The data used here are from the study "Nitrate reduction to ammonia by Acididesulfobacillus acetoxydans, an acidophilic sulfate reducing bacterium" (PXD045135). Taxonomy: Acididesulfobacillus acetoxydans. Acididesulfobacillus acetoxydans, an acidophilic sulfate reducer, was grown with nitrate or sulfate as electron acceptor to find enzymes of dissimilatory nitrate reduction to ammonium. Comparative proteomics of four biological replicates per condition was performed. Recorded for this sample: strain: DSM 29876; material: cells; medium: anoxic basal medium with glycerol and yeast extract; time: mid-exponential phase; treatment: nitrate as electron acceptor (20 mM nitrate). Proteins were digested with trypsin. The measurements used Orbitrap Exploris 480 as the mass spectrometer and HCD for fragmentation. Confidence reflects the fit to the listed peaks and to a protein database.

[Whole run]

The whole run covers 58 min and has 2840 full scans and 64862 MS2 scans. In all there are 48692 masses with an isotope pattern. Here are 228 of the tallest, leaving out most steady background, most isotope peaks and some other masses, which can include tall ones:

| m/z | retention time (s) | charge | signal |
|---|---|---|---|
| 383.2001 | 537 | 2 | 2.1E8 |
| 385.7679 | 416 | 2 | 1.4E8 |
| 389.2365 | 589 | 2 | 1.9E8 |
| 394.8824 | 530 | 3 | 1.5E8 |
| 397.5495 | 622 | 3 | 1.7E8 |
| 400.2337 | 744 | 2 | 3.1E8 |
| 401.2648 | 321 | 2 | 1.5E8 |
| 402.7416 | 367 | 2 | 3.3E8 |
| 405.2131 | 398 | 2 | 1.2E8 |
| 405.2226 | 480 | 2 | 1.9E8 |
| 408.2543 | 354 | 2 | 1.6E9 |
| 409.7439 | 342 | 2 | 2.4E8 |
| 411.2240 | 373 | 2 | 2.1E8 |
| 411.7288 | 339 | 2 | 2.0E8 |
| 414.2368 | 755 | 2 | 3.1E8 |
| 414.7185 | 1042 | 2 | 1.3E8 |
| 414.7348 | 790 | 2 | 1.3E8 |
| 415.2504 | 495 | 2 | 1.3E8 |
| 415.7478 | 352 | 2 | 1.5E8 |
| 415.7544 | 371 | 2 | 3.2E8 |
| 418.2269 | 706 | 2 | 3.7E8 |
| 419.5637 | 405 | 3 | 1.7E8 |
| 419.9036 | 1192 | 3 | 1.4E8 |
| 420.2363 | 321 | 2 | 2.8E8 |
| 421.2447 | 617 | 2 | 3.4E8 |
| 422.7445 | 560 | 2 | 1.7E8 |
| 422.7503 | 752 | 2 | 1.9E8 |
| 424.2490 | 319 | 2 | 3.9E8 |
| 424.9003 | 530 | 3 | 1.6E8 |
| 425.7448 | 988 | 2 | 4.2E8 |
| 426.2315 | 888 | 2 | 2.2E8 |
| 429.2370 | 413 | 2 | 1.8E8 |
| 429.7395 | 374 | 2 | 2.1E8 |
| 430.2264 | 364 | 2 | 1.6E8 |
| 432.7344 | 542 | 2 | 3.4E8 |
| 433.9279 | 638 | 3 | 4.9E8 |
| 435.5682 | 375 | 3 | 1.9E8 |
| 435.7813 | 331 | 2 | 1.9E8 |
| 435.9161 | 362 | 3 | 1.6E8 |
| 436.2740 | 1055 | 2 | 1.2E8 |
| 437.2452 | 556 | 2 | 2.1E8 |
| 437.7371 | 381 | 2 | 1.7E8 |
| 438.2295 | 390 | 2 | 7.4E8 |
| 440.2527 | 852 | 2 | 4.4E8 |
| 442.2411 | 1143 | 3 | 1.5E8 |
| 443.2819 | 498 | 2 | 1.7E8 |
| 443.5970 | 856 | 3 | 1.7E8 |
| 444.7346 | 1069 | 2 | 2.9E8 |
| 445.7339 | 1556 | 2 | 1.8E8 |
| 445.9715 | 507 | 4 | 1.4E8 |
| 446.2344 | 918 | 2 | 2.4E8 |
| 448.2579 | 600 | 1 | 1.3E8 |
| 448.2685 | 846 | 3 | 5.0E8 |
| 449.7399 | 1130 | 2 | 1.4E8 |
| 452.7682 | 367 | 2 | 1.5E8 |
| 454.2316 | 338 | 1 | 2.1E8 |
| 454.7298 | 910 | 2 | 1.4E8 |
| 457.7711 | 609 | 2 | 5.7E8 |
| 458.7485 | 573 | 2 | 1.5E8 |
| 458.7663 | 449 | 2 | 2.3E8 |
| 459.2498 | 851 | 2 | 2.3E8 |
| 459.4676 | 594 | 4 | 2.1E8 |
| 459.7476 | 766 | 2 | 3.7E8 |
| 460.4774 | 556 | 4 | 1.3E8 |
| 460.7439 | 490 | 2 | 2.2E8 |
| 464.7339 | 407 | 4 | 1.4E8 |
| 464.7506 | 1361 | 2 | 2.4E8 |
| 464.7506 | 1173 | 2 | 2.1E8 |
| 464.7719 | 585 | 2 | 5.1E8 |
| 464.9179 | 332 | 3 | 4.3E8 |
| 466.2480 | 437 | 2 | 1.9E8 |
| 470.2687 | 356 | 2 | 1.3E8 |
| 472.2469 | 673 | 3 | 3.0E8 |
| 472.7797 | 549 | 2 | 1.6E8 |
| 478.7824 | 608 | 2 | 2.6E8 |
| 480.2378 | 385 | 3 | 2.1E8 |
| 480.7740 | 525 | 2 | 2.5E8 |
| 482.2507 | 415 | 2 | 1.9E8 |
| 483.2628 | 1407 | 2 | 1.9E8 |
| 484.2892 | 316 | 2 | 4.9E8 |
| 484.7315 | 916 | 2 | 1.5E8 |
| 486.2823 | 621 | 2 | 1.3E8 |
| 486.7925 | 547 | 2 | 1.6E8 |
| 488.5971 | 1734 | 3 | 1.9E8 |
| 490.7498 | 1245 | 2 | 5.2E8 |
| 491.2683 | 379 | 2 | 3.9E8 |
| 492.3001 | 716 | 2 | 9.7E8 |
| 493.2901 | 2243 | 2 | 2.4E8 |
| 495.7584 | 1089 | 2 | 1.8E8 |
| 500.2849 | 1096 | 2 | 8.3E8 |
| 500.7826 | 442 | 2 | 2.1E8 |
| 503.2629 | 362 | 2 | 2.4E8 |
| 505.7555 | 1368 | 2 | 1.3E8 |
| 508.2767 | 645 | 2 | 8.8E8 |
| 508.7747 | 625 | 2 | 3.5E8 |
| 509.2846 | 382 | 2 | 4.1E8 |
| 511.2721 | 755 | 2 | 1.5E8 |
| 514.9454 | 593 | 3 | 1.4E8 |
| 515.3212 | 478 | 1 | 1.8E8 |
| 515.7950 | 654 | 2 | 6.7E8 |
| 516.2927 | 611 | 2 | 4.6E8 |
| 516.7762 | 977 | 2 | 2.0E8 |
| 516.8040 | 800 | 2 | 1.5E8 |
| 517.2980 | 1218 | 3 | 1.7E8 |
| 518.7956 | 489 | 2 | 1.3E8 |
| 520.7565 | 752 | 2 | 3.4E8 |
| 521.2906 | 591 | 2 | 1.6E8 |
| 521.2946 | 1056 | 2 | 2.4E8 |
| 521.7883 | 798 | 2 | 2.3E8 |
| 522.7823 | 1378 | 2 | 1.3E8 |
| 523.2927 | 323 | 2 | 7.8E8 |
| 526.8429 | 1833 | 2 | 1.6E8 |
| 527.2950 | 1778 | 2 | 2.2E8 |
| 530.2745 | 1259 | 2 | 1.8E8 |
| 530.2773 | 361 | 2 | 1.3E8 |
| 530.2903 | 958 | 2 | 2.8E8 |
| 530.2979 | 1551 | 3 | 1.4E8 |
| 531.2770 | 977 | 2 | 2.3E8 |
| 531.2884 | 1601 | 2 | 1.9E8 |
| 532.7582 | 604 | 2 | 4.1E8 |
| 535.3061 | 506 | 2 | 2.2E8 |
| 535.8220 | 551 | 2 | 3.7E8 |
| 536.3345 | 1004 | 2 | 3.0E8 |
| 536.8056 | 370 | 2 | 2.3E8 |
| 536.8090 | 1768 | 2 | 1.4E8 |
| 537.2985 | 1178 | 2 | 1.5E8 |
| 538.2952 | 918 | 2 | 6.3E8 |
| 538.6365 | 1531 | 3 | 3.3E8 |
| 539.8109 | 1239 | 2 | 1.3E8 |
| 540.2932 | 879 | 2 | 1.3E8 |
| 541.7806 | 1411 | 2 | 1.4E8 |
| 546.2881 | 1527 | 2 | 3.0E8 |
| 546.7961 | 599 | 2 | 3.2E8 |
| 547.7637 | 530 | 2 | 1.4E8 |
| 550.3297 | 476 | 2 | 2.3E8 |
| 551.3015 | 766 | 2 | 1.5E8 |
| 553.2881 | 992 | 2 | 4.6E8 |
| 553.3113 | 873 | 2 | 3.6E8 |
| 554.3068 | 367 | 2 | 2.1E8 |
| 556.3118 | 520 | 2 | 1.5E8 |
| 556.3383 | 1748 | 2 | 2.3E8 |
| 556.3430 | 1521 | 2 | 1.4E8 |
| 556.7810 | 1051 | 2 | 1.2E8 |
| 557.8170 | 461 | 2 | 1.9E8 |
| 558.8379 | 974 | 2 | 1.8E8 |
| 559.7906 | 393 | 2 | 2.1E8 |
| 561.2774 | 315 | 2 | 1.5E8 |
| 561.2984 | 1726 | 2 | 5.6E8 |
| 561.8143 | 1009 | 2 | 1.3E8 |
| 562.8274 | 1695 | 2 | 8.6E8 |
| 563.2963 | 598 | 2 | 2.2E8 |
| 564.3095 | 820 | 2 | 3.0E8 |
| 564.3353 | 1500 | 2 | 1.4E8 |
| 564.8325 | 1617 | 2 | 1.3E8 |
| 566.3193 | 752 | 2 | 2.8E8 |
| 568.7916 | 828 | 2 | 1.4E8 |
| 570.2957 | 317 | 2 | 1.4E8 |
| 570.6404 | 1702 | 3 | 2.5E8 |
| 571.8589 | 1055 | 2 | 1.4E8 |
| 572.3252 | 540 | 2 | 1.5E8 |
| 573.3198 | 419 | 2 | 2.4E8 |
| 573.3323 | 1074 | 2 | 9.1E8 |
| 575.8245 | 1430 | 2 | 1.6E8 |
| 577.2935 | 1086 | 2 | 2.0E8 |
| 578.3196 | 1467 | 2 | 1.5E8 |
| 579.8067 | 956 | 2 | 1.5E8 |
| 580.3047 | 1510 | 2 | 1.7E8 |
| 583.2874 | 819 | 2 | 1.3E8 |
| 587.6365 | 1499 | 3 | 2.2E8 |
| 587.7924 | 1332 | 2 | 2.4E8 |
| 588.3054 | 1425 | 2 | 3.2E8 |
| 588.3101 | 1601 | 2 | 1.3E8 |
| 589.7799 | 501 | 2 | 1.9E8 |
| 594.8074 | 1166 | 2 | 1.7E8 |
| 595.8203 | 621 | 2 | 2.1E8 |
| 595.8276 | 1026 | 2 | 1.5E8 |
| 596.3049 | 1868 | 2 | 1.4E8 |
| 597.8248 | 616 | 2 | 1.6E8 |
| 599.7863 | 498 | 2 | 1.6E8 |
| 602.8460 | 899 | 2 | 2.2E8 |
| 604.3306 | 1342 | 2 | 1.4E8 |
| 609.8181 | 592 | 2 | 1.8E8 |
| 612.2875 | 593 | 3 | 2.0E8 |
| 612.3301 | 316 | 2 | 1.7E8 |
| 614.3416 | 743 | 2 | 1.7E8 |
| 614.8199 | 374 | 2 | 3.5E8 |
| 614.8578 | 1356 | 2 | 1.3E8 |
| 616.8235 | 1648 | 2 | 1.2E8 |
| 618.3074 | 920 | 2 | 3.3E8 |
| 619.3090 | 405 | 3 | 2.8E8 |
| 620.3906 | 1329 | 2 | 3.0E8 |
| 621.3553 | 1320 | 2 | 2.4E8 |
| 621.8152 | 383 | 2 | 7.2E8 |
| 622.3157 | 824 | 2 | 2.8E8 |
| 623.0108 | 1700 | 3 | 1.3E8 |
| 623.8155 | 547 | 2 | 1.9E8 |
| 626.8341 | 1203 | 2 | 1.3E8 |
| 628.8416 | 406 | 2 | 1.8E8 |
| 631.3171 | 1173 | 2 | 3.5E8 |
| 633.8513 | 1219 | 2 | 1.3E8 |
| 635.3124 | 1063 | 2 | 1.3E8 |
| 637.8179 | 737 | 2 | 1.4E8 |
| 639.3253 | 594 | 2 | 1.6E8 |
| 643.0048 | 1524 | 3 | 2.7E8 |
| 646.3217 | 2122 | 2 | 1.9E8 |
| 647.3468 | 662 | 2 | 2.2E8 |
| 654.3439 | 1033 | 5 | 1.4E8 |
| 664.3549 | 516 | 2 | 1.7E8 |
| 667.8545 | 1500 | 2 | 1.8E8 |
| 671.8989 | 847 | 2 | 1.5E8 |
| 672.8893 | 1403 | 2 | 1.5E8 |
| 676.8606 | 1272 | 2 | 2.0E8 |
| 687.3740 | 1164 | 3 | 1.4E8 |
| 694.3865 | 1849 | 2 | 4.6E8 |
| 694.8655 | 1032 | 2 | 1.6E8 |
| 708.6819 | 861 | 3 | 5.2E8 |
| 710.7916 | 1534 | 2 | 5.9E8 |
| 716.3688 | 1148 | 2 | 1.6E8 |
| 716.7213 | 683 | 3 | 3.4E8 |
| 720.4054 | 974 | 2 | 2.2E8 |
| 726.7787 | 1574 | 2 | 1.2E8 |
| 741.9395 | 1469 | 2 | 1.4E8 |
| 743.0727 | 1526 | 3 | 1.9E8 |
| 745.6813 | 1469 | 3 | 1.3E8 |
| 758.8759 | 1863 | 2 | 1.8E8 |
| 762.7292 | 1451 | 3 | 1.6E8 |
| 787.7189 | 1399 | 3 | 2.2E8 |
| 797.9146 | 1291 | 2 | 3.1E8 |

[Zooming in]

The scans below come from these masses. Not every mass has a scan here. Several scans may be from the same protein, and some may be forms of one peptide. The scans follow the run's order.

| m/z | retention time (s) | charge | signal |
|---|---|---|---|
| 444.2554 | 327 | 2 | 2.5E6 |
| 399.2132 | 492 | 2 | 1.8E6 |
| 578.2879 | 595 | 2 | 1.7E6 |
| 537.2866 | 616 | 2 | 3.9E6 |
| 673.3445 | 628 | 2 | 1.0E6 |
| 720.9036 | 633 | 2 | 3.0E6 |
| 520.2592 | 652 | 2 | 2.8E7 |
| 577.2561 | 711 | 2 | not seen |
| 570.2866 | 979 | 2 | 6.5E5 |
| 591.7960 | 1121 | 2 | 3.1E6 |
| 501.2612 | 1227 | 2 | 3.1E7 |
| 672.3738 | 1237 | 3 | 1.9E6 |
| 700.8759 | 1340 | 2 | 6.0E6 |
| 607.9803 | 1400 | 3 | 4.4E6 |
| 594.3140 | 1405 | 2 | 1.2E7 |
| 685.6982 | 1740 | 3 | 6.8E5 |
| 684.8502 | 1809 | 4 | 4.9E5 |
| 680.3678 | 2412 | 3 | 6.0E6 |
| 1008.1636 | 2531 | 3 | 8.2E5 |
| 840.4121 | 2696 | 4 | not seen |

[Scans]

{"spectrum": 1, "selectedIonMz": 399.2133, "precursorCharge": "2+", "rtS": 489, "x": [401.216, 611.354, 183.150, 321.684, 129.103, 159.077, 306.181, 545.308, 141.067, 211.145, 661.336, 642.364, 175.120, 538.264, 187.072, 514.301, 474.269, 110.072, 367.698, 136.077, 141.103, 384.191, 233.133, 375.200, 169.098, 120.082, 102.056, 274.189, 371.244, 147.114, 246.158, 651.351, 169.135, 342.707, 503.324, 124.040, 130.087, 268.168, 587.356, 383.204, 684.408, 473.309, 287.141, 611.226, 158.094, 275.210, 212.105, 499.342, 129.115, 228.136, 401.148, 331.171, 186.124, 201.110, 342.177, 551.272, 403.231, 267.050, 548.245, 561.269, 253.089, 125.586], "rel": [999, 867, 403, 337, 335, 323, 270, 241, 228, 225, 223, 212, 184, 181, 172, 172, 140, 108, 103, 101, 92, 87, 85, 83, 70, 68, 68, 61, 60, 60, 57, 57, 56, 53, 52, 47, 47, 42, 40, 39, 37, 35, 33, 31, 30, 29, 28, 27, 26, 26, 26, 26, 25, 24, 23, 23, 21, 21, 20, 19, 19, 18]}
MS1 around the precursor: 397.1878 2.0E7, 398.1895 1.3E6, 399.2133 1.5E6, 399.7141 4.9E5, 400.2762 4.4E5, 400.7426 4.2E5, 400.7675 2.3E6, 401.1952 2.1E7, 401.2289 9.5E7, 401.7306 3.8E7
Peaks accounted for: 401.216 [y3+], 611.354 [y5+], 183.150 [int(PL-CO)], 159.077 [a2+], 306.181 [y5++], 211.145 [int(PL)], 175.120 [y1+], 187.072 [b2+], 514.301 [y4+], 384.191 [y3-NH3+], 102.056 [imm. E], 383.204 [y3-H2O+], 158.094 [y1-NH3+], 129.115 [imm. R]
Sequence: GEPLPER (confidence 95%)
From: 4Fe-4S ferredoxin, iron-sulphur binding, conserved site (DEACI_0673, A0A8S0WLJ0)
Probable second peptide in the scan: GVPAAEVR [z=2] - 274.189 [y2+], 403.231 [y3+], 474.269 [y4+], 545.308 [y5+], 642.364 [y6+]

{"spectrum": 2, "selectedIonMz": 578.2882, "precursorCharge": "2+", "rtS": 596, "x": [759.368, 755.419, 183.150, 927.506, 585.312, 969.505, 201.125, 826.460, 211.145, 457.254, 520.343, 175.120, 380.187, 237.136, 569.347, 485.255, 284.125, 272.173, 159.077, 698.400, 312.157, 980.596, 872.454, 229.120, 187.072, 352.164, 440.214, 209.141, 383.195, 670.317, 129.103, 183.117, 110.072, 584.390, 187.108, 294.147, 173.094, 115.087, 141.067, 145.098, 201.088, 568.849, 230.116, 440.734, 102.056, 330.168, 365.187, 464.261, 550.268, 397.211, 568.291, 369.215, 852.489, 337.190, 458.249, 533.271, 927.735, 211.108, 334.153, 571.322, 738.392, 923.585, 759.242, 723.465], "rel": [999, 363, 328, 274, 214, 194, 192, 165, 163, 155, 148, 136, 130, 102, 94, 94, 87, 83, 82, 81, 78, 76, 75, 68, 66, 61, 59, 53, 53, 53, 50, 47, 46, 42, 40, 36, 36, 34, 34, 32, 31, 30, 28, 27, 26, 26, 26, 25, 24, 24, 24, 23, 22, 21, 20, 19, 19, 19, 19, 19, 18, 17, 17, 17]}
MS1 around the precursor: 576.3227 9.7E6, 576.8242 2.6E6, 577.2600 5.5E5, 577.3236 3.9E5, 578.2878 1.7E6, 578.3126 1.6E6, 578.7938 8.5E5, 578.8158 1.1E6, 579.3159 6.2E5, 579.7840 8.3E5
Compared with scan 1, the neutral mass is about 358.15 Da heavier. Shared peaks include that scan's b2+. Moved by the same mass, divided by the ion's charge: that scan's y1+ to 533.271 (y5+ here), y3+ to 759.368 (y7+ here), y4+ to 872.454 (y8+ here), y5+ to 969.505 (y9+ here), y5++ to 485.255 (y9++ here).
Peaks accounted for: 759.368 [y7+], 969.505 [y9+], 380.187 [y7++], 485.255 [y9++], 284.125 [b3+], 159.077 [a2+], 872.454 [y8+], 187.072 [b2+], 670.317 [int(PERSAE)], 201.088 [y2-H2O+], 102.056 [imm. E], 397.211 [b4+], 369.215 [a4+], 533.271 [y5+]
Sequence: GEPLPERSAEA (confidence 90%)
From: 4Fe-4S ferredoxin, iron-sulphur binding, conserved site (DEACI_0673, A0A8S0WLJ0)
Probable second peptide in the scan: EVTAGLQGQPR [z=2] - 175.120 [y1+], 229.120 [b2+], 272.173 [y2+], 330.168 [b3+], 457.254 [y4+], 585.312 [y5+], 698.400 [y6+], 755.419 [y7+], 826.460 [y8+], 927.506 [y9+]

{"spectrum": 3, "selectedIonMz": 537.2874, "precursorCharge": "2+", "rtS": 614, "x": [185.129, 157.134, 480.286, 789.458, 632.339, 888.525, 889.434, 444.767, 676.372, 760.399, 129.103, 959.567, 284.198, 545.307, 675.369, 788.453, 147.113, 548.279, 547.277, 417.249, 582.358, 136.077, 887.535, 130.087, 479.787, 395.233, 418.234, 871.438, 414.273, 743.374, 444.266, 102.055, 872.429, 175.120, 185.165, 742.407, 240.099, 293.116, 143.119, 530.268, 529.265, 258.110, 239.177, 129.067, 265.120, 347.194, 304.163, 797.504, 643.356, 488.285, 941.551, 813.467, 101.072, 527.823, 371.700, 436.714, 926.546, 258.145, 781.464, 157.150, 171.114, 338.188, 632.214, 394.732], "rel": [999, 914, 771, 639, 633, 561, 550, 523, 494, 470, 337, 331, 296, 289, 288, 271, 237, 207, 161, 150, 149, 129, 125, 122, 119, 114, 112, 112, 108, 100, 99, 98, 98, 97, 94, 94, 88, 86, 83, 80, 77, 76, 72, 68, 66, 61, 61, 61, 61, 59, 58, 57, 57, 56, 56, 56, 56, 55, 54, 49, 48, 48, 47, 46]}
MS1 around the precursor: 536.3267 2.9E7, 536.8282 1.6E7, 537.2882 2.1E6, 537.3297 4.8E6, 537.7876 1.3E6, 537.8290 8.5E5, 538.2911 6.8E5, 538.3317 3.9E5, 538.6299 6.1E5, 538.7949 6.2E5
Peaks accounted for: 185.129 [b2+], 157.134 [a2+], 632.339 [y6+], 760.399 [y7+], 545.307 [y5+], 417.249 [y3+], 871.438 [y8-H2O+], 743.374 [y7-NH3+], 102.055 [imm. E], 175.120 [y1+], 529.265 [b5+], 304.163 [y2+], 488.285 [y4+], 101.072 [imm. Q], 371.700 [y7-H2O++], 436.714 [y8-NH3++]
Sequence: ALEQSGALER (confidence 99%)
From: Heptaprenyl diphosphate synthase component 2 (DEACI_0424, A0A8S0Y1Q2)
Probable second peptide in the scan: IAVLKEAAEK [z=2] - 147.113 [y1+], 284.198 [b3+], 347.194 [y3+], 418.234 [y4+], 547.277 [y5+], 675.369 [y6+], 788.453 [y7+]

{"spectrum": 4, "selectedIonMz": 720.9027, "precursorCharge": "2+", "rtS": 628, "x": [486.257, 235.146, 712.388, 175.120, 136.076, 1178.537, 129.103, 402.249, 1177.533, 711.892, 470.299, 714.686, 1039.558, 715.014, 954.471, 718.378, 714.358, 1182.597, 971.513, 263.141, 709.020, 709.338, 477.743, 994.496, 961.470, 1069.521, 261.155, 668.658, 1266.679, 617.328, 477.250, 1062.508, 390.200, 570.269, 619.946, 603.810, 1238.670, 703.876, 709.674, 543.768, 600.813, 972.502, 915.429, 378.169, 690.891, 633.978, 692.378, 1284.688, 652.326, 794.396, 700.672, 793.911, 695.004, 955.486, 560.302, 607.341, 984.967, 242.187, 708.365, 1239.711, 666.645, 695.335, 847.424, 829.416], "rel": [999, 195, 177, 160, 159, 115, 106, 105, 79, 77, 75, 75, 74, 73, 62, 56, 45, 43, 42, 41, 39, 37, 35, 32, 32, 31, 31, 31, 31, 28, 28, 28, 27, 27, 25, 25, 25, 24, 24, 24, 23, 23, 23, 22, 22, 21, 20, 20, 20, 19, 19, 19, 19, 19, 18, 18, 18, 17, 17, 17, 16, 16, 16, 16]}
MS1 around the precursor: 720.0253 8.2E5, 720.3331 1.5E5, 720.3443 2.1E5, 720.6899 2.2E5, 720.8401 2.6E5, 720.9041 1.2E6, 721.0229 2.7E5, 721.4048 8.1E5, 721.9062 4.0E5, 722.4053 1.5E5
Peaks accounted for: 486.257 [y8++], 712.388 [prec-NH3++], 175.120 [y1+], 402.249 [y3+], 711.892 [prec-H2O++], 470.299 [b4+], 1039.558 [b9+], 954.471 [y8-NH3+], 1182.597 [y10-NH3+], 971.513 [y8+], 477.743 [y8-NH3++], 1266.679 [b11+], 477.250 [y8-H2O++], 570.269 [int(PSRND)], 543.768 [y9++], 242.187 [b2+]
Sequence: IKLDPSRNDNLR (confidence 90%)
From: 4Fe-4S ferredoxin, iron-sulphur binding, conserved site (DEACI_0673, A0A8S0WLJ0)
Probable second peptide in the scan: YVDTNETGGIENK [z=2] - 261.155 [y2+], 263.141 [b2+], 378.169 [b3+], 390.200 [y3+], 617.328 [y6+], 718.378 [y7+], 847.424 [y8+], 1062.508 [y10+], 1177.533 [y11+]

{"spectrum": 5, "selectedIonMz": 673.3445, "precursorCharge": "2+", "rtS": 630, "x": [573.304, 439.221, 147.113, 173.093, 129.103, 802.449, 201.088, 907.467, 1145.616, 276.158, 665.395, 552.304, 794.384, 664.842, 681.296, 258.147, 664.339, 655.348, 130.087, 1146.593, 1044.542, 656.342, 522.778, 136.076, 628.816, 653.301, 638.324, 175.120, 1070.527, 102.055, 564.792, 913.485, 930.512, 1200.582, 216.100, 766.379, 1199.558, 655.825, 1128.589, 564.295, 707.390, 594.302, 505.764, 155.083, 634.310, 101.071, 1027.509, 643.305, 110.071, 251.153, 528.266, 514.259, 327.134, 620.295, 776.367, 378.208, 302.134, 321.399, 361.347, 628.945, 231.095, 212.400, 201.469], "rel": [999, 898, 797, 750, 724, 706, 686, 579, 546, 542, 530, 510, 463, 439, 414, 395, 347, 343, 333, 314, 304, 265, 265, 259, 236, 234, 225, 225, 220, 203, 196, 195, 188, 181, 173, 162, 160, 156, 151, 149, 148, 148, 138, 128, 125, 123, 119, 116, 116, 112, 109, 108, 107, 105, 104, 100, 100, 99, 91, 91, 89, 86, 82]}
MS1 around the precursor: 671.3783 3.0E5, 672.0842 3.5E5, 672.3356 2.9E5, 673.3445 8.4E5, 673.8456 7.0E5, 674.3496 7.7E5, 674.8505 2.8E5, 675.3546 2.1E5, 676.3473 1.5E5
Peaks accounted for: 573.304 [y9++], 439.221 [y3+], 147.113 [y1+], 173.093 [a2+], 129.103 [y1-H2O+], 802.449 [y6+], 201.088 [b2+], 907.467 [b8+], 1145.616 [y9+], 276.158 [y2+], 665.395 [y5+], 552.304 [y4+], 794.384 [b7+], 664.842 [prec-H2O++ isotope], 681.296 [b6+], 258.147 [y2-H2O+], 664.339 [prec-H2O++], 130.087 [y1-NH3+], 1044.542 [y8+], 522.778 [y8++], 136.076 [imm. Y], 628.816 [y10-H2O++], 653.301 [a6+], 1070.527 [b9+], 102.055 [imm. E], 564.792 [y9-NH3++], 913.485 [y7-NH3+], 930.512 [y7+], 216.100 [int(TN)], 1199.558 [b10+], 1128.589 [y9-NH3+], 564.295 [y9-H2O++], 101.071 [imm. Q], 1027.509 [y8-NH3+], 110.071 [imm. H], 251.153 [int(HL)], 514.259 [y8-NH3++], 776.367 [b7-H2O+], 302.134 [b3+]
Sequence: AETNQHLLYEK (confidence 99%)
From: 3-hydroxypropionyl-coenzyme A dehydratase (DEACI_1884, A0A8S0WY10)

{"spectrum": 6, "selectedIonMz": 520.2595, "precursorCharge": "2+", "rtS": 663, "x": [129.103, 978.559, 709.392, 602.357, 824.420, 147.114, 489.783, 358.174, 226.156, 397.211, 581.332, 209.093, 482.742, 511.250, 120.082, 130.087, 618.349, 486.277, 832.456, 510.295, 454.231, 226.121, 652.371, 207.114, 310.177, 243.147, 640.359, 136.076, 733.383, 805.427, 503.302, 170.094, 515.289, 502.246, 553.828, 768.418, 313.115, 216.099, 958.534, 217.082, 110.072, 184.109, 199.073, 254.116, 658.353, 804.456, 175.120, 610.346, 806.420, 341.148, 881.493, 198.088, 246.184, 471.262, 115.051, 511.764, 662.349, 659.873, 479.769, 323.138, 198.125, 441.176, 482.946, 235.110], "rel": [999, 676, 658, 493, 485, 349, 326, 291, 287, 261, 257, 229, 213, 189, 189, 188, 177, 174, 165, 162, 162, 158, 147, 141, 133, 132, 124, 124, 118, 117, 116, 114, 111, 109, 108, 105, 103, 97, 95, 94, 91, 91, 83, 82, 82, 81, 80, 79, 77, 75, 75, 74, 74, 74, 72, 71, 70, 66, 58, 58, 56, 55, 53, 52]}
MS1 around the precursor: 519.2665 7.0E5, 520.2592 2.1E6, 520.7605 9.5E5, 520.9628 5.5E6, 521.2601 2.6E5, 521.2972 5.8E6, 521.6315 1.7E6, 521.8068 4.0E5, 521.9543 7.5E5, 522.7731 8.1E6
Peaks accounted for: 129.103 [y1-H2O+], 709.392 [y7+], 824.420 [y8+], 147.114 [y1+], 397.211 [y3+], 581.332 [y5+], 482.742 [y10-H2O++], 511.250 [prec-H2O++], 130.087 [y1-NH3+], 510.295 [y4+], 454.231 [y9-H2O++], 652.371 [y6+], 310.177 [y2+], 136.076 [imm. Y], 313.115 [b4-H2O+], 216.099 [b3+], 198.088 [b3-H2O+], 115.051 [b2+], 441.176 [b6-H2O+]
Sequence: GGTDGAALSYK (confidence 99%)
From: Peptidase T (pepT, A0A8S0WWP2)
Probable second peptide in the scan: NKDPKPLQHWAVK [z=3] - 243.147 [b2+], 246.184 [y2+], 358.174 [b3+], 503.302 [y4+], 640.359 [y5+], 768.418 [y6+], 978.559 [y8+]

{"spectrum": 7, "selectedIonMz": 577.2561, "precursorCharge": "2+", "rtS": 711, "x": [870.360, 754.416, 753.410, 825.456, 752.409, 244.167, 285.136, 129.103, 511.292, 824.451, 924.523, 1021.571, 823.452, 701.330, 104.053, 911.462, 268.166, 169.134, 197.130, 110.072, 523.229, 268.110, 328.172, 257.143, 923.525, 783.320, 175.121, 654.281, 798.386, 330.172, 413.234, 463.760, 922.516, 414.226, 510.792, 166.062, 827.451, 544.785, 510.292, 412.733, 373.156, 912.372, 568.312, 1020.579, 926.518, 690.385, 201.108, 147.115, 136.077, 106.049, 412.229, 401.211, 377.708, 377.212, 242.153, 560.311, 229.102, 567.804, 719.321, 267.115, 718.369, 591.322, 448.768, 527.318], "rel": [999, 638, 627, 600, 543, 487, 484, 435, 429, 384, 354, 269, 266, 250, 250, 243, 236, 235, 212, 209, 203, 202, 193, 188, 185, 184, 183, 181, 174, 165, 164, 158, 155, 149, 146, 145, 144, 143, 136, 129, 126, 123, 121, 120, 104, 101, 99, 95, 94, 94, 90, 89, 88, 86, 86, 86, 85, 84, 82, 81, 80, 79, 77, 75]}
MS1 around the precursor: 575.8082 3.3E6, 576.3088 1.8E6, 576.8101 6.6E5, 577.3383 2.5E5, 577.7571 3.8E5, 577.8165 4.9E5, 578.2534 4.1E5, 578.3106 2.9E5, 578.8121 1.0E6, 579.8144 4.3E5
Peaks accounted for: 104.053 [imm. M], 523.229 [y5+], 783.320 [y7+], 175.121 [y1+], 654.281 [y6+], 912.372 [y8+], 242.153 [b3+], 719.321 [y7-CH4SO+]
Sequence: AGLEEMGGM[Oxidation]SR (confidence 80%); else AGLEEM[Oxidation]GGMSR (confidence 10%)
Too few site-determining ions to place the modification firmly.
From: Ferredoxin (DEACI_1001, A0A8S0W241)
Probable second peptide in the scan: MPVAPEHLTR [z=2] - 229.102 [b2+], 328.172 [b3+], 752.409 [y6+], 823.452 [y7+], 922.516 [y8+]

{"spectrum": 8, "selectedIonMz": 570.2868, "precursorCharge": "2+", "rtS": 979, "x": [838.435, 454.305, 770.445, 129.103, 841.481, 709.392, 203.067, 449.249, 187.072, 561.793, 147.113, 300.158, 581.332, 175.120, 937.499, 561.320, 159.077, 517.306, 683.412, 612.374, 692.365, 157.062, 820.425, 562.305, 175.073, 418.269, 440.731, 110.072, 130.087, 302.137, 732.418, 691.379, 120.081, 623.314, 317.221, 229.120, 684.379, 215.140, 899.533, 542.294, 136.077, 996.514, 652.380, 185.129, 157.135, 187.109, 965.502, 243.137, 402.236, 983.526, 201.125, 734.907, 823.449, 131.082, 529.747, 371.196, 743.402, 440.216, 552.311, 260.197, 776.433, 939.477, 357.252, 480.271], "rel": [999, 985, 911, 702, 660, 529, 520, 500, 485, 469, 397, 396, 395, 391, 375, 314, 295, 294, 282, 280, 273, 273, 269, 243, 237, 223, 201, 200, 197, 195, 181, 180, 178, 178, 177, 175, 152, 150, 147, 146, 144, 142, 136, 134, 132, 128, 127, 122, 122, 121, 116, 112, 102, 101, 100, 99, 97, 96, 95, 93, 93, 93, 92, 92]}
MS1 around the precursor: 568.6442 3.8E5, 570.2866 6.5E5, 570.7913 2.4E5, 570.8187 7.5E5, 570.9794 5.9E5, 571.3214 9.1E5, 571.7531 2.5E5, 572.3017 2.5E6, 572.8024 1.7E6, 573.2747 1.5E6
Peaks accounted for: 838.435 [y7+], 129.103 [y1-H2O+], 709.392 [y6+], 203.067 [b2+], 147.113 [y1+], 581.332 [y5+], 937.499 [y8+], 692.365 [y6-NH3+], 820.425 [y7-H2O+], 175.073 [a2+], 418.269 [y4+], 130.087 [y1-NH3+], 302.137 [b3+], 691.379 [y6-H2O+], 317.221 [y3+], 136.077 [imm. Y], 260.197 [y2+]
Sequence: SDVEQYTGIK (confidence 99%)
From: Asp23 family (DEACI_2503, A0A8S0W8V8)
Probable second peptide in the scan: DALASASAPPIK [z=2] - 187.072 [b2+], 300.158 [b3+], 357.252 [y3+], 371.196 [b4+], 454.305 [y4+], 612.374 [y6+], 683.412 [y7+], 770.445 [y8+], 841.481 [y9+]

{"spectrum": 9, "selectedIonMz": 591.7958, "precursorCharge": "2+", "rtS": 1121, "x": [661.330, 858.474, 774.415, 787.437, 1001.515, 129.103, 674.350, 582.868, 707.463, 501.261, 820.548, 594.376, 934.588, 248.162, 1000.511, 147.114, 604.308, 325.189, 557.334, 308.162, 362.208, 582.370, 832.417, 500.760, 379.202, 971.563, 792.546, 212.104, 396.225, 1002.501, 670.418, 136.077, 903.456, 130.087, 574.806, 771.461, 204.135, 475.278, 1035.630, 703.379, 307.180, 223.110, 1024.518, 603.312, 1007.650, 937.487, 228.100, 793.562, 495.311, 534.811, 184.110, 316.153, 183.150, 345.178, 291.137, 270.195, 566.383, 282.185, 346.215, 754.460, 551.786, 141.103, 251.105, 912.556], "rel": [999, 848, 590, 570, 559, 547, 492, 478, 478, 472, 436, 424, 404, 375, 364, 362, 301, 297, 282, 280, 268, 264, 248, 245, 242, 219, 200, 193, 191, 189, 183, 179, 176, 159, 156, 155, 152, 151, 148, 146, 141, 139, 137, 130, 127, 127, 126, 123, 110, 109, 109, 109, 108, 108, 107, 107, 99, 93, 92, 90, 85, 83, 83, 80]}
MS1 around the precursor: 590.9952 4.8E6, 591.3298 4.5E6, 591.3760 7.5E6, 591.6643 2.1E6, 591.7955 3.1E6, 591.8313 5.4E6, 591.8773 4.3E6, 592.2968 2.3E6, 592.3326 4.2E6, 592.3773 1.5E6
Peaks accounted for: 661.330 [y6+], 774.415 [y7+], 604.308 [y5+], 379.202 [y7-NH3++], 136.077 [imm. Y], 1024.518 [y9+], 937.487 [y8+], 228.100 [b3-H2O+]
Sequence: GTSYLGNSDRL (confidence 99%)
From: Ferredoxin (DEACI_1001, A0A8S0W241)
Probable second peptide in the scan: RLPQVLLNTK [z=2] - 147.114 [y1+], 248.162 [y2+], 270.195 [b2+], 362.208 [y3+], 594.376 [b5+], 707.463 [b6+], 820.548 [b7+], 912.556 [y8+], 934.588 [b8+], 1035.630 [b9+]

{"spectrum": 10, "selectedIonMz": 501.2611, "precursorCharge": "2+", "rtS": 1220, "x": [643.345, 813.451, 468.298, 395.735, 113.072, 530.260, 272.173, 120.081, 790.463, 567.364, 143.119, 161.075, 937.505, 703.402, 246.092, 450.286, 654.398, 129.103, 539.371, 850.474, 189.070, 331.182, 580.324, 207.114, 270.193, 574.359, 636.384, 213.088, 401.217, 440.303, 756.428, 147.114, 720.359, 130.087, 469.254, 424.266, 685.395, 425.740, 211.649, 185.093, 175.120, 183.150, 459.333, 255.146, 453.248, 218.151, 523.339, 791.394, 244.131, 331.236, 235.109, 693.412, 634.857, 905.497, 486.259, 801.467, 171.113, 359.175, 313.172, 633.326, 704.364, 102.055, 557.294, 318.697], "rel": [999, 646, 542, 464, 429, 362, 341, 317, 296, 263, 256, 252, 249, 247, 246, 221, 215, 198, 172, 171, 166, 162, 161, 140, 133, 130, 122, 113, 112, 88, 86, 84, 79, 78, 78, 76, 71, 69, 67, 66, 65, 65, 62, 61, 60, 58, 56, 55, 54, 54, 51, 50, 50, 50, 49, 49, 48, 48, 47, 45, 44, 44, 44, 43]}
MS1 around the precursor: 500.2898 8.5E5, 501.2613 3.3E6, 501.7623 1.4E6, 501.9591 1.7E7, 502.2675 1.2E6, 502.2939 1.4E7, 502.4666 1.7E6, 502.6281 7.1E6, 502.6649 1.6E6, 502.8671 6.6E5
Peaks accounted for: 643.345 [y5+], 813.451 [y7+], 530.260 [y4+], 272.173 [y2+], 161.075 [a2+], 246.092 [b3+], 189.070 [b2+], 331.182 [a4+], 401.217 [y3+], 756.428 [y6+], 175.120 [y1+], 255.146 [y2-NH3+], 359.175 [b4+], 313.172 [y5-H2O++], 102.055 [imm. E]
Sequence: GMGILEEPR (confidence 99%)
From: 4Fe-4S ferredoxin, iron-sulphur binding, conserved site (DEACI_0673, A0A8S0WLJ0)
Probable second peptide in the scan: RLPTVSFEDKLAK [z=3] - 147.114 [y1+], 218.151 [y2+], 270.193 [b2+], 331.236 [y3+], 459.333 [y4+], 468.298 [b4+], 567.364 [b5+], 574.359 [y5+], 654.398 [b6+], 703.402 [y6+], 801.467 [b7+], 850.474 [y7+], 937.505 [y8+]

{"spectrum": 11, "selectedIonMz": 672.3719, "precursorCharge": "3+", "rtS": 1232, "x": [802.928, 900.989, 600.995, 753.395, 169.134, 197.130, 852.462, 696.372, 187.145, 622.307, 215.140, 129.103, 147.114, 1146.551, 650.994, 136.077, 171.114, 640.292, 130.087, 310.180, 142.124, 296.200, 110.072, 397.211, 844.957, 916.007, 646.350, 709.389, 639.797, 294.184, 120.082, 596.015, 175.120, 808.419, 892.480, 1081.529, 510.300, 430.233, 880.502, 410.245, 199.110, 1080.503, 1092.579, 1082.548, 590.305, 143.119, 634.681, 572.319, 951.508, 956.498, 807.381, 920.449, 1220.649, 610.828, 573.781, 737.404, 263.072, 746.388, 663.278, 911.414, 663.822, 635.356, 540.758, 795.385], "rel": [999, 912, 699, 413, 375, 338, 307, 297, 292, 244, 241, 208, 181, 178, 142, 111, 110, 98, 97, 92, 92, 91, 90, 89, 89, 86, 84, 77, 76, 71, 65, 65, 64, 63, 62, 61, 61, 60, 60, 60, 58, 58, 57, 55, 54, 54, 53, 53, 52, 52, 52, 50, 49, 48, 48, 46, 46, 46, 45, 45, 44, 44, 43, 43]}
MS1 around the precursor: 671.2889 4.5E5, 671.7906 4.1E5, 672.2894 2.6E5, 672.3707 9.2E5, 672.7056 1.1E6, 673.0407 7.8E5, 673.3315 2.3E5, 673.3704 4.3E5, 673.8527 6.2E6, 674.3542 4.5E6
Compared with scan 6, this peptide measures about 975.59 Da heavier. Recurring here: scan 6's y1+, y2+, y3+, y4+ and y7+.
Peaks accounted for: 802.928 [y16++], 900.989 [y18++], 600.995 [y18+++], 753.395 [b16++], 197.130 [b2-H2O+], 852.462 [y17++], 696.372 [y14++], 187.145 [a2+], 215.140 [b2+], 129.103 [y1-H2O+], 147.114 [y1+], 136.077 [imm. Y], 130.087 [y1-NH3+], 310.180 [y2+], 296.200 [int(PVV)], 397.211 [y3+], 844.957 [b18-NH3++], 709.389 [y7+], 294.184 [b3-H2O+], 892.480 [y18-NH3++], 510.300 [y4+], 410.245 [int(PVVN)], 199.110 [y3++], 634.681 [y19+++], 951.508 [y19++], 807.381 [y8-NH3+], 635.356 [y6-NH3+]
Sequence: ITPVVNPVRGGTDGAALSYK (confidence 99%)
From: Peptidase T (pepT, A0A8S0WWP2)

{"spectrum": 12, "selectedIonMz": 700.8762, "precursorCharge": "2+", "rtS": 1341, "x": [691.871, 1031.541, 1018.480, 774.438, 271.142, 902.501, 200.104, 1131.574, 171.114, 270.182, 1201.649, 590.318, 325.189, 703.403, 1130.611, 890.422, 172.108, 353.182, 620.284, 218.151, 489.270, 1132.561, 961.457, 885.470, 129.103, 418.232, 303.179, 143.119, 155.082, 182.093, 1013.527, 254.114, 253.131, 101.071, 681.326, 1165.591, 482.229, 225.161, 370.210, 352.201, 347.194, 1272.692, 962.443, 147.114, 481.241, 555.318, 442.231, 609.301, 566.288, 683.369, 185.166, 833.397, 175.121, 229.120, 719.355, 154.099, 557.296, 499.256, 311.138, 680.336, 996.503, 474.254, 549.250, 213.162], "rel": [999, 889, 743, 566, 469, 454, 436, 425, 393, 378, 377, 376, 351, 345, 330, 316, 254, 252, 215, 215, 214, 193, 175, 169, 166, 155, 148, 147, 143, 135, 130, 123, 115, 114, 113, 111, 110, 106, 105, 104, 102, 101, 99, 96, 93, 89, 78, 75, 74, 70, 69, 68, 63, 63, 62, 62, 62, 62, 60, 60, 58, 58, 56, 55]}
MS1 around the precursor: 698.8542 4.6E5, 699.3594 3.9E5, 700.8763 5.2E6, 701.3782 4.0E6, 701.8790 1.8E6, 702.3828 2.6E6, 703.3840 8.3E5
Peaks accounted for: 691.871 [prec-H2O++], 1031.541 [y10+], 774.438 [y8+], 271.142 [b3+], 902.501 [y9+], 200.104 [b2+], 1201.649 [y12+], 590.318 [y6+], 703.403 [y7+], 1130.611 [y11+], 172.108 [a2+], 353.182 [b4-NH3+], 218.151 [y2+], 489.270 [y5+], 885.470 [y9-NH3+], 129.103 [y1-H2O+], 418.232 [y4+], 182.093 [b2-H2O+], 1013.527 [y10-H2O+], 254.114 [b3-NH3+], 253.131 [b3-H2O+], 101.071 [a1+], 681.326 [b7-NH3+], 1165.591 [b12-H2O+], 482.229 [b5-NH3+], 370.210 [b4+], 352.201 [y7++], 347.194 [y3+], 1272.692 [y13+], 147.114 [y1+], 481.241 [b5-H2O+], 442.231 [int(EQAL)], 609.301 [b6-H2O+], 229.120 [int(VE)], 557.296 [y11-NH3++], 499.256 [b5+], 680.336 [b7-H2O+]
Sequence: QAAVEQALTAAEAK (confidence 99%)
From: Translation elongation factor EF1B/ribosomal protein S6 (DEACI_1515, A0A8S0WG42)
Probable second peptide in the scan: VAVLGAGNVAMDGAR [z=2] - 171.114 [b2+], 175.121 [y1+], 270.182 [b3+], 303.179 [y3+], 549.250 [y5+], 620.284 [y6+], 719.355 [y7+], 833.397 [y8+], 890.422 [y9+], 961.457 [y10+], 1018.480 [y11+]

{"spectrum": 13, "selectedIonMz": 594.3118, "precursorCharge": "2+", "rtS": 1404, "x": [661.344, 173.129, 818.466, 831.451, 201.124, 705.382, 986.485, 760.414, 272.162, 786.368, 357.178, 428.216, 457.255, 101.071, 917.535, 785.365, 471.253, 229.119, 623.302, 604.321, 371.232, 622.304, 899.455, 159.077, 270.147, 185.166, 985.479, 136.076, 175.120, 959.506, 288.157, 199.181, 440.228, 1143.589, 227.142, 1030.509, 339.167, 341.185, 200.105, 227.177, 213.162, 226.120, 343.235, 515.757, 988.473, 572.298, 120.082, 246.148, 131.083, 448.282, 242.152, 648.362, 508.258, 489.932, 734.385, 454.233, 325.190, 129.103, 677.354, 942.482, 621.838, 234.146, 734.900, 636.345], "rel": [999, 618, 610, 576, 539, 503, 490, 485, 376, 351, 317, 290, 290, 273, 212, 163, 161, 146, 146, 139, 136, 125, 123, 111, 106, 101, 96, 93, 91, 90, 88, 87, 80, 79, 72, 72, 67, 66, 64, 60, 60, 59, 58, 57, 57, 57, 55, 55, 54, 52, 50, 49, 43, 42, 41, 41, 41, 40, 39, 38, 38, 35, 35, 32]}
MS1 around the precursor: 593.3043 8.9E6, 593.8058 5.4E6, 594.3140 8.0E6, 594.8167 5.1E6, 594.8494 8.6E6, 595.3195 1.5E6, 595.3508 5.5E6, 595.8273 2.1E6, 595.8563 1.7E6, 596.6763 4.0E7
Peaks accounted for: 661.344 [y6+], 831.451 [y8+], 201.124 [a2+], 760.414 [y7+], 357.178 [b3+], 428.216 [b4+], 457.255 [y4+], 101.071 [imm. Q], 229.119 [b2+], 604.321 [y5+], 175.120 [y1+], 959.506 [y9+], 440.228 [y4-NH3+], 339.167 [b3-H2O+], 120.082 [imm. F]
Sequence: DLQAVGFPNAR (confidence 90%)
From: 4Fe-4S ferredoxin, iron-sulphur binding, conserved site (DEACI_0673, A0A8S0WLJ0)
Probable second peptide in the scan: SALVIGAETLSK [z=2] - 159.077 [b2+], 234.146 [y2+], 272.162 [b3+], 371.232 [b4+], 448.282 [y4+], 648.362 [y6+], 705.382 [y7+], 818.466 [y8+], 917.535 [y9+]

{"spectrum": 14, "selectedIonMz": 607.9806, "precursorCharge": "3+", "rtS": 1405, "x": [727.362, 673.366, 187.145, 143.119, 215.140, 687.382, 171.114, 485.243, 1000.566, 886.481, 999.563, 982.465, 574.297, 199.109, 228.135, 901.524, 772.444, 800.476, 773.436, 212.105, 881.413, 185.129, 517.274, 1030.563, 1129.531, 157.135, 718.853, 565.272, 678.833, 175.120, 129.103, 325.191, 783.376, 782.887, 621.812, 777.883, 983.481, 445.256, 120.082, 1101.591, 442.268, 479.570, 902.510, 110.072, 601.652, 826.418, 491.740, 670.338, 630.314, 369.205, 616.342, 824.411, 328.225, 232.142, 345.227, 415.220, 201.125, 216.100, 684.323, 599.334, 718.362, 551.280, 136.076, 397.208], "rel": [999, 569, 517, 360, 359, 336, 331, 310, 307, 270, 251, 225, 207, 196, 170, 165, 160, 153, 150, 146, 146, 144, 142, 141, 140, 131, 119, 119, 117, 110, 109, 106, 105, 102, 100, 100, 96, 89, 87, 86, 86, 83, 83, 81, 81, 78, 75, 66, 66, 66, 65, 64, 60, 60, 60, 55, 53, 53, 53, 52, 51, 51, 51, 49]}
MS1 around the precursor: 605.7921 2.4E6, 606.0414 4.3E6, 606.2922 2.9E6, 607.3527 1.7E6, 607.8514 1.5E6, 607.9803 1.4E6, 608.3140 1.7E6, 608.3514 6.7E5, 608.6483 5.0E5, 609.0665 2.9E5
Peaks accounted for: 727.362 [b14++], 143.119 [a2+], 171.114 [b2+], 982.465 [y9+], 881.413 [y8+], 1129.531 [y10+], 718.853 [b14-NH3++], 565.272 [y10++], 678.833 [y12++], 175.120 [y1+], 325.191 [int(PNL)], 621.812 [y11++], 777.883 [y14++], 120.082 [imm. F], 110.072 [imm. H], 826.418 [y15++], 491.740 [y9++], 630.314 [y5+], 369.205 [y3+], 824.411 [b16++], 232.142 [y2+], 216.100 [int(TGG)], 718.362 [b14-H2O++], 551.280 [y15+++]
Sequence: GLPTPNLFTGGHNFHGR (confidence 99%)
From: Peptidase T (pepT, A0A8S0WWP2)
Probable second peptide in the scan: TIINVGVGDAVR [z=2] - 215.140 [b2+], 328.225 [b3+], 345.227 [y3+], 442.268 [b4+], 517.274 [y5+], 616.342 [y6+], 673.366 [y7+], 886.481 [y9+], 999.563 [y10+]

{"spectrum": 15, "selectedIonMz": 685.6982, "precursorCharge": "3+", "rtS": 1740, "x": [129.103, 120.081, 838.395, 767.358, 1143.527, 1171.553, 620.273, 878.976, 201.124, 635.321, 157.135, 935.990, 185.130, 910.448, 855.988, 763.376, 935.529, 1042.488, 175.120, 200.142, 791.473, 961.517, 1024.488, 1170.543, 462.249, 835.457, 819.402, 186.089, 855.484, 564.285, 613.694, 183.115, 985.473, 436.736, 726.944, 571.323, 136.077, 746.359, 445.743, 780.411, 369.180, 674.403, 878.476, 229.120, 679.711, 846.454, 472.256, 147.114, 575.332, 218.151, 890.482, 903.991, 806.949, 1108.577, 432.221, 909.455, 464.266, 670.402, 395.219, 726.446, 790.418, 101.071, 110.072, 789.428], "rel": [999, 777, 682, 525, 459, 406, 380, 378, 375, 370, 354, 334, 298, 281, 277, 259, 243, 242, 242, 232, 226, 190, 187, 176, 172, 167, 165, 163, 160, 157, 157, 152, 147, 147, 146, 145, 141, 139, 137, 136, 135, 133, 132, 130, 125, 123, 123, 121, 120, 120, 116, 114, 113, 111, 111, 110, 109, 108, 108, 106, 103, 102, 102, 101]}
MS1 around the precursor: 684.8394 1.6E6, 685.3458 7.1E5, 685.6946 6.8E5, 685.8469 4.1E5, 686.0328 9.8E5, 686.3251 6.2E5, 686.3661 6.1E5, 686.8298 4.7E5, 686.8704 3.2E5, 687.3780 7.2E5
Peaks accounted for: 129.103 [y1-H2O+], 120.081 [imm. F], 201.124 [y2-NH3+], 635.321 [y6+], 157.135 [a2+], 935.990 [y17++], 185.130 [b2+], 910.448 [y8+], 763.376 [y7+], 200.142 [y2-H2O+], 462.249 [int(PVQH)], 564.285 [y5+], 571.323 [y6-CH4SO+], 746.359 [y7-NH3+], 674.403 [int(PVQHIV)], 846.454 [y8-CH4SO+], 147.114 [y1+], 575.332 [int(PVQHI)], 218.151 [y2+], 101.071 [imm. Q], 110.072 [imm. H]
Sequence: IAPVQHIVDTAFQAM[Oxidation]QAAK (confidence 90%)
From: Peptidase T (pepT, A0A8S0WWP2)
Probable second peptide in the scan: EVTGFAFGMGAER [z=2] - 175.120 [y1+], 229.120 [b2+], 432.221 [y4+], 767.358 [y7+], 838.395 [y8+], 1042.488 [y10+], 1143.527 [y11+]

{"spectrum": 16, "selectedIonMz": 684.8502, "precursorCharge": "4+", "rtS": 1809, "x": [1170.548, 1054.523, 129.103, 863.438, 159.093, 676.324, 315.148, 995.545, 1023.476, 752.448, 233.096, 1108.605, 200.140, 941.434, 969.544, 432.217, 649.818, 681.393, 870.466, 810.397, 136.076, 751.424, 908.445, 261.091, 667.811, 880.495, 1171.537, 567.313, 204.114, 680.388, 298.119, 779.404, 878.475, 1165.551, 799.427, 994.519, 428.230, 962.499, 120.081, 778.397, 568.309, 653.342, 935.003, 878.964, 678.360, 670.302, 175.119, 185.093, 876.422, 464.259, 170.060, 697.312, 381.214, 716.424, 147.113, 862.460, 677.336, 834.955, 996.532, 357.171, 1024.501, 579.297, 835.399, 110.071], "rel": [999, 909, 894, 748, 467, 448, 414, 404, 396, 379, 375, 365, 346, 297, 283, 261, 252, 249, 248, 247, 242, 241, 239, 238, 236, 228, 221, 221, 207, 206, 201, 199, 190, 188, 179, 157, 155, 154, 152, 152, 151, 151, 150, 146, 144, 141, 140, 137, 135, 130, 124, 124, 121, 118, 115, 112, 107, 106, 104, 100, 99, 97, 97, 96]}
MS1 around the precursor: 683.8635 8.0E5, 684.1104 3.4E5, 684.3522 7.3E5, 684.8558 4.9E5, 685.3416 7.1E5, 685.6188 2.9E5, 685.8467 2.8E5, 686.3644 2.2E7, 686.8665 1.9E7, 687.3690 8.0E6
Peaks accounted for: nothing assigned
Sequence: unknown
Part of the spectrum fits: WQLMINGESYK [z=2] - 147.113 [y1+], 428.230 [b3+], 697.312 [y6+], 810.397 [y7+], 941.434 [y8+], 1054.523 [y9+]

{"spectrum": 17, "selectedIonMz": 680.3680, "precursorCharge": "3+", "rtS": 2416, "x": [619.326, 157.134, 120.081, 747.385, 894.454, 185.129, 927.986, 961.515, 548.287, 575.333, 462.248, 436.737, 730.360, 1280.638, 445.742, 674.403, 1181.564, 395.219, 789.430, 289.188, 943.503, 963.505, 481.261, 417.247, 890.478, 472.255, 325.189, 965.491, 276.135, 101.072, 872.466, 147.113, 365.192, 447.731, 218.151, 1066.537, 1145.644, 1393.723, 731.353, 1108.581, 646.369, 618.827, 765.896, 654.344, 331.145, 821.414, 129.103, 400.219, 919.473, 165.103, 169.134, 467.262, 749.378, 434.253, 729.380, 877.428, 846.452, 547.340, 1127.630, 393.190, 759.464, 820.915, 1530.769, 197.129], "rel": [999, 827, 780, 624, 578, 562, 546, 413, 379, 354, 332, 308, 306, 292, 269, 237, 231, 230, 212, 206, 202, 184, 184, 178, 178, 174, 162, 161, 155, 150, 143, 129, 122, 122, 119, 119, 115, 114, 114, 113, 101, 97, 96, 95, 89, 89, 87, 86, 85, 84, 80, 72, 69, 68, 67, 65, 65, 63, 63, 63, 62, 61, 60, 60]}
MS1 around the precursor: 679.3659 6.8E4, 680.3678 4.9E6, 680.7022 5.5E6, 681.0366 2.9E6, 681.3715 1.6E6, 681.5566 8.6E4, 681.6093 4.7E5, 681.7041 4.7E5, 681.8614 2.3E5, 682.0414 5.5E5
Relative to scan 15, the neutral mass is about 15.99 Da lighter. The peaks in common include scan 15's b2+, y1+ and y2+. Moved by the same mass, divided by the ion's charge: that scan's y5+ to 548.287, y6+ to 619.326, y7+ to 747.385, y8+ to 894.454, y17++ to 927.986.
Peaks accounted for: 619.326 [y6+], 157.134 [a2+], 120.081 [imm. F], 747.385 [y7+], 894.454 [y8+], 185.129 [b2+], 927.986 [y17++], 548.287 [y5+], 575.333 [int(PVQHI)], 462.248 [int(PVQH)], 730.360 [y7-NH3+], 1280.638 [y12+], 674.403 [int(PVQHIV)], 1181.564 [y11+], 289.188 [y3+], 963.505 [y18++], 417.247 [y4+], 325.189 [int(PVQ)], 965.491 [y9+], 276.135 [int(FQ)], 101.072 [imm. Q], 147.113 [y1+], 365.192 [int(VQH)], 447.731 [y8++], 218.151 [y2+], 1066.537 [y10+], 1145.644 [b11+], 1393.723 [y13+], 646.369 [b6+], 765.896 [y14++], 331.145 [int(QAM)], 821.414 [y15-NH3++], 129.103 [y1-H2O+], 400.219 [y4-NH3+], 919.473 [y17-NH3++], 169.134 [int(PV-CO)], 877.428 [y8-NH3+], 1127.630 [b11-H2O+], 820.915 [y15-H2O++], 1530.769 [y14+], 197.129 [int(PV)]
Sequence: IAPVQHIVDTAFQAMQAAK (confidence 99%)
From: Peptidase T (pepT, A0A8S0WWP2)

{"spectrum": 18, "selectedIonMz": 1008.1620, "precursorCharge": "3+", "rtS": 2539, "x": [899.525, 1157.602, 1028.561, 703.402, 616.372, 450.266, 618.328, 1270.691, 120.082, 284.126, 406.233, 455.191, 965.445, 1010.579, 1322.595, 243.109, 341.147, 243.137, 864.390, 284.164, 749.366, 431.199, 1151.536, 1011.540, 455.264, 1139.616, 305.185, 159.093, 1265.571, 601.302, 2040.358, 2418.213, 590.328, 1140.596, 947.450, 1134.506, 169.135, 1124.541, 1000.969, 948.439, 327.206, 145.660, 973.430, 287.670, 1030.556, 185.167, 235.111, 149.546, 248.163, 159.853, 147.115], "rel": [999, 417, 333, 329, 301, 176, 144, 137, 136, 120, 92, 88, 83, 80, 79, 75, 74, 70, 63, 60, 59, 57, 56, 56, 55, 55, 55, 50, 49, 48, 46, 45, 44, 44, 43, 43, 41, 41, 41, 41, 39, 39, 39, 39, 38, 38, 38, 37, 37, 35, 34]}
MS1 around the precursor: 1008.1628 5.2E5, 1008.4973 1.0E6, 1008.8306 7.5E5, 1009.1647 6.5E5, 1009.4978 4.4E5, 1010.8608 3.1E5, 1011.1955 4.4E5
Peaks accounted for: 899.525 [y9+], 1157.602 [y11+], 1028.561 [y10+], 703.402 [y7+], 616.372 [y6+], 450.266 [y9++], 618.328 [b5+], 1270.691 [y12+], 120.082 [imm. F], 284.126 [int(PAD)], 406.233 [y4+], 965.445 [b8+], 1322.595 [b11+], 243.109 [int(NQ)], 341.147 [int(GPAD)], 243.137 [int(LE)], 864.390 [b7+], 284.164 [int(PVS)], 749.366 [b6+], 431.199 [int(PADF)], 1151.536 [b9+], 1011.540 [y10-NH3+], 455.264 [b4+], 1139.616 [y11-H2O+], 305.185 [y3+], 159.093 [imm. W], 1265.571 [b10+], 601.302 [b5-NH3+], 1140.596 [y11-NH3+], 1134.506 [b9-NH3+], 327.206 [b3+], 185.167 [a2+], 248.163 [y2+], 147.115 [y1+]
Sequence: VLNQYMDTWNGPADFLEEPVSPITGTK (confidence 99%)
From: 4Fe-4S ferredoxin, iron-sulphur binding, conserved site (DEACI_0673, A0A8S0WLJ0)

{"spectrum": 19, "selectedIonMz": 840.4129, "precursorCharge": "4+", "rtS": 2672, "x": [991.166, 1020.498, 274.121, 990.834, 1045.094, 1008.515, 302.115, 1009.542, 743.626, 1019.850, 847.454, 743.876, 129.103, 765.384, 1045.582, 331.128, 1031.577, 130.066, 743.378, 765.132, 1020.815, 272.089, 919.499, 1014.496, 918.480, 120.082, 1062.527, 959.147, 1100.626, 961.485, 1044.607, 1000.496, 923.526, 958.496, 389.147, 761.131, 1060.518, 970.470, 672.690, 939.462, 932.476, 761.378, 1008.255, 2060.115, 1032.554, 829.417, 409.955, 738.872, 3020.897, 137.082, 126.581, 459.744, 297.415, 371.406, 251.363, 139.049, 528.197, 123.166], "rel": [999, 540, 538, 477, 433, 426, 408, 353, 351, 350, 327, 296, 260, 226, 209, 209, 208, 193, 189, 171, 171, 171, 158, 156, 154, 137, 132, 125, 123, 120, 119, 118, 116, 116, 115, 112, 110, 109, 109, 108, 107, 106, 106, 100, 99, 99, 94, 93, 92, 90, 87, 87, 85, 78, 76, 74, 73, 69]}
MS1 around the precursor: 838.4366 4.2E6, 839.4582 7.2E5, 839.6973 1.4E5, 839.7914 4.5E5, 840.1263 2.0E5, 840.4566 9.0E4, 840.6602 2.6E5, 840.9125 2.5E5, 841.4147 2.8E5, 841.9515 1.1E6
Peaks accounted for: 991.166 [y26+++ isotope], 274.121 [a2+], 990.834 [y26+++], 1008.515 [y18++], 302.115 [b2+], 743.626 [y26++++ isotope], 1019.850 [y27+++], 847.454 [y8+], 743.876 [y26++++ 2nd isotope], 129.103 [y1-H2O+], 765.384 [y27++++ isotope], 1031.577 [y10+], 743.378 [y26++++], 765.132 [y27++++], 918.480 [y9+], 389.147 [b3+], 672.690 [y18+++], 939.462 [y24+++], 459.744 [y9++], 528.197 [int(PGEED)]
Sequence: DWSPGEEDWKLPEEWKDTVLAGMADRLGK (confidence 90%)
From: 4Fe-4S ferredoxin, iron-sulphur binding, conserved site (DEACI_0673, A0A8S0WLJ0)

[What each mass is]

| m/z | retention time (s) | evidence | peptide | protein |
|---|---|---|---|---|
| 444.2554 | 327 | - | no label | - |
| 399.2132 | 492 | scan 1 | GEPLPER | 4Fe-4S ferredoxin, iron-sulphur binding, conserved site (A0A8S0WLJ0) |
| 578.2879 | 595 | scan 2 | GEPLPERSAEA | 4Fe-4S ferredoxin, iron-sulphur binding, conserved site (A0A8S0WLJ0) |
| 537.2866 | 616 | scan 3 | ALEQSGALER | Heptaprenyl diphosphate synthase component 2 (A0A8S0Y1Q2) |
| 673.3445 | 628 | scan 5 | AETNQHLLYEK | 3-hydroxypropionyl-coenzyme A dehydratase (A0A8S0WY10) |
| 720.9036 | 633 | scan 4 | IKLDPSRNDNLR | 4Fe-4S ferredoxin, iron-sulphur binding, conserved site (A0A8S0WLJ0) |
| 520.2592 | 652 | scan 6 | GGTDGAALSYK | pepT |
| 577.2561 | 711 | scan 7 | AGLEEMGGM[Oxidation]SR (site uncertain) | Ferredoxin (A0A8S0W241) |
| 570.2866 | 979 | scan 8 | SDVEQYTGIK | Asp23 family (A0A8S0W8V8) |
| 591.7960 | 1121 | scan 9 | GTSYLGNSDRL | Ferredoxin (A0A8S0W241) |
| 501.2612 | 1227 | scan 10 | GMGILEEPR | 4Fe-4S ferredoxin, iron-sulphur binding, conserved site (A0A8S0WLJ0) |
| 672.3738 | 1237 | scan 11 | ITPVVNPVRGGTDGAALSYK | pepT |
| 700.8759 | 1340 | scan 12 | QAAVEQALTAAEAK | Translation elongation factor EF1B/ribosomal protein S6 (A0A8S0WG42) |
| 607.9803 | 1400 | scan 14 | GLPTPNLFTGGHNFHGR | pepT |
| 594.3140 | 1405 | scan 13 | DLQAVGFPNAR | 4Fe-4S ferredoxin, iron-sulphur binding, conserved site (A0A8S0WLJ0) |
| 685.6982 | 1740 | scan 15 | IAPVQHIVDTAFQAM[Oxidation]QAAK | pepT |
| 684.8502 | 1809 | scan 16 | no label | - |
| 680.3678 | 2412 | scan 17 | IAPVQHIVDTAFQAMQAAK | pepT |
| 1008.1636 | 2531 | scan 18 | VLNQYMDTWNGPADFLEEPVSPITGTK | 4Fe-4S ferredoxin, iron-sulphur binding, conserved site (A0A8S0WLJ0) |
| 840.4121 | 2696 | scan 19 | DWSPGEEDWKLPEEWKDTVLAGMADRLGK | 4Fe-4S ferredoxin, iron-sulphur binding, conserved site (A0A8S0WLJ0) |

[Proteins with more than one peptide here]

- Scans 1, 2, 4, 10, 13, 18 and 19: 7 peptides of 4Fe-4S ferredoxin, iron-sulphur binding, conserved site (DEACI_0673, A0A8S0WLJ0). These scans cover residues 42-81, 332-358, 383-394, 406-414 and 526-536 of its 536 residues.
- Scans 6, 11, 14, 15 and 17: 4 peptides of Peptidase T (pepT, A0A8S0WWP2). These scans cover residues 327-382 of its 409 residues.
- Scans 7 and 9: 2 peptides of Ferredoxin (DEACI_1001, A0A8S0W241). These scans cover residues 19-29 and 379-389 of its 389 residues.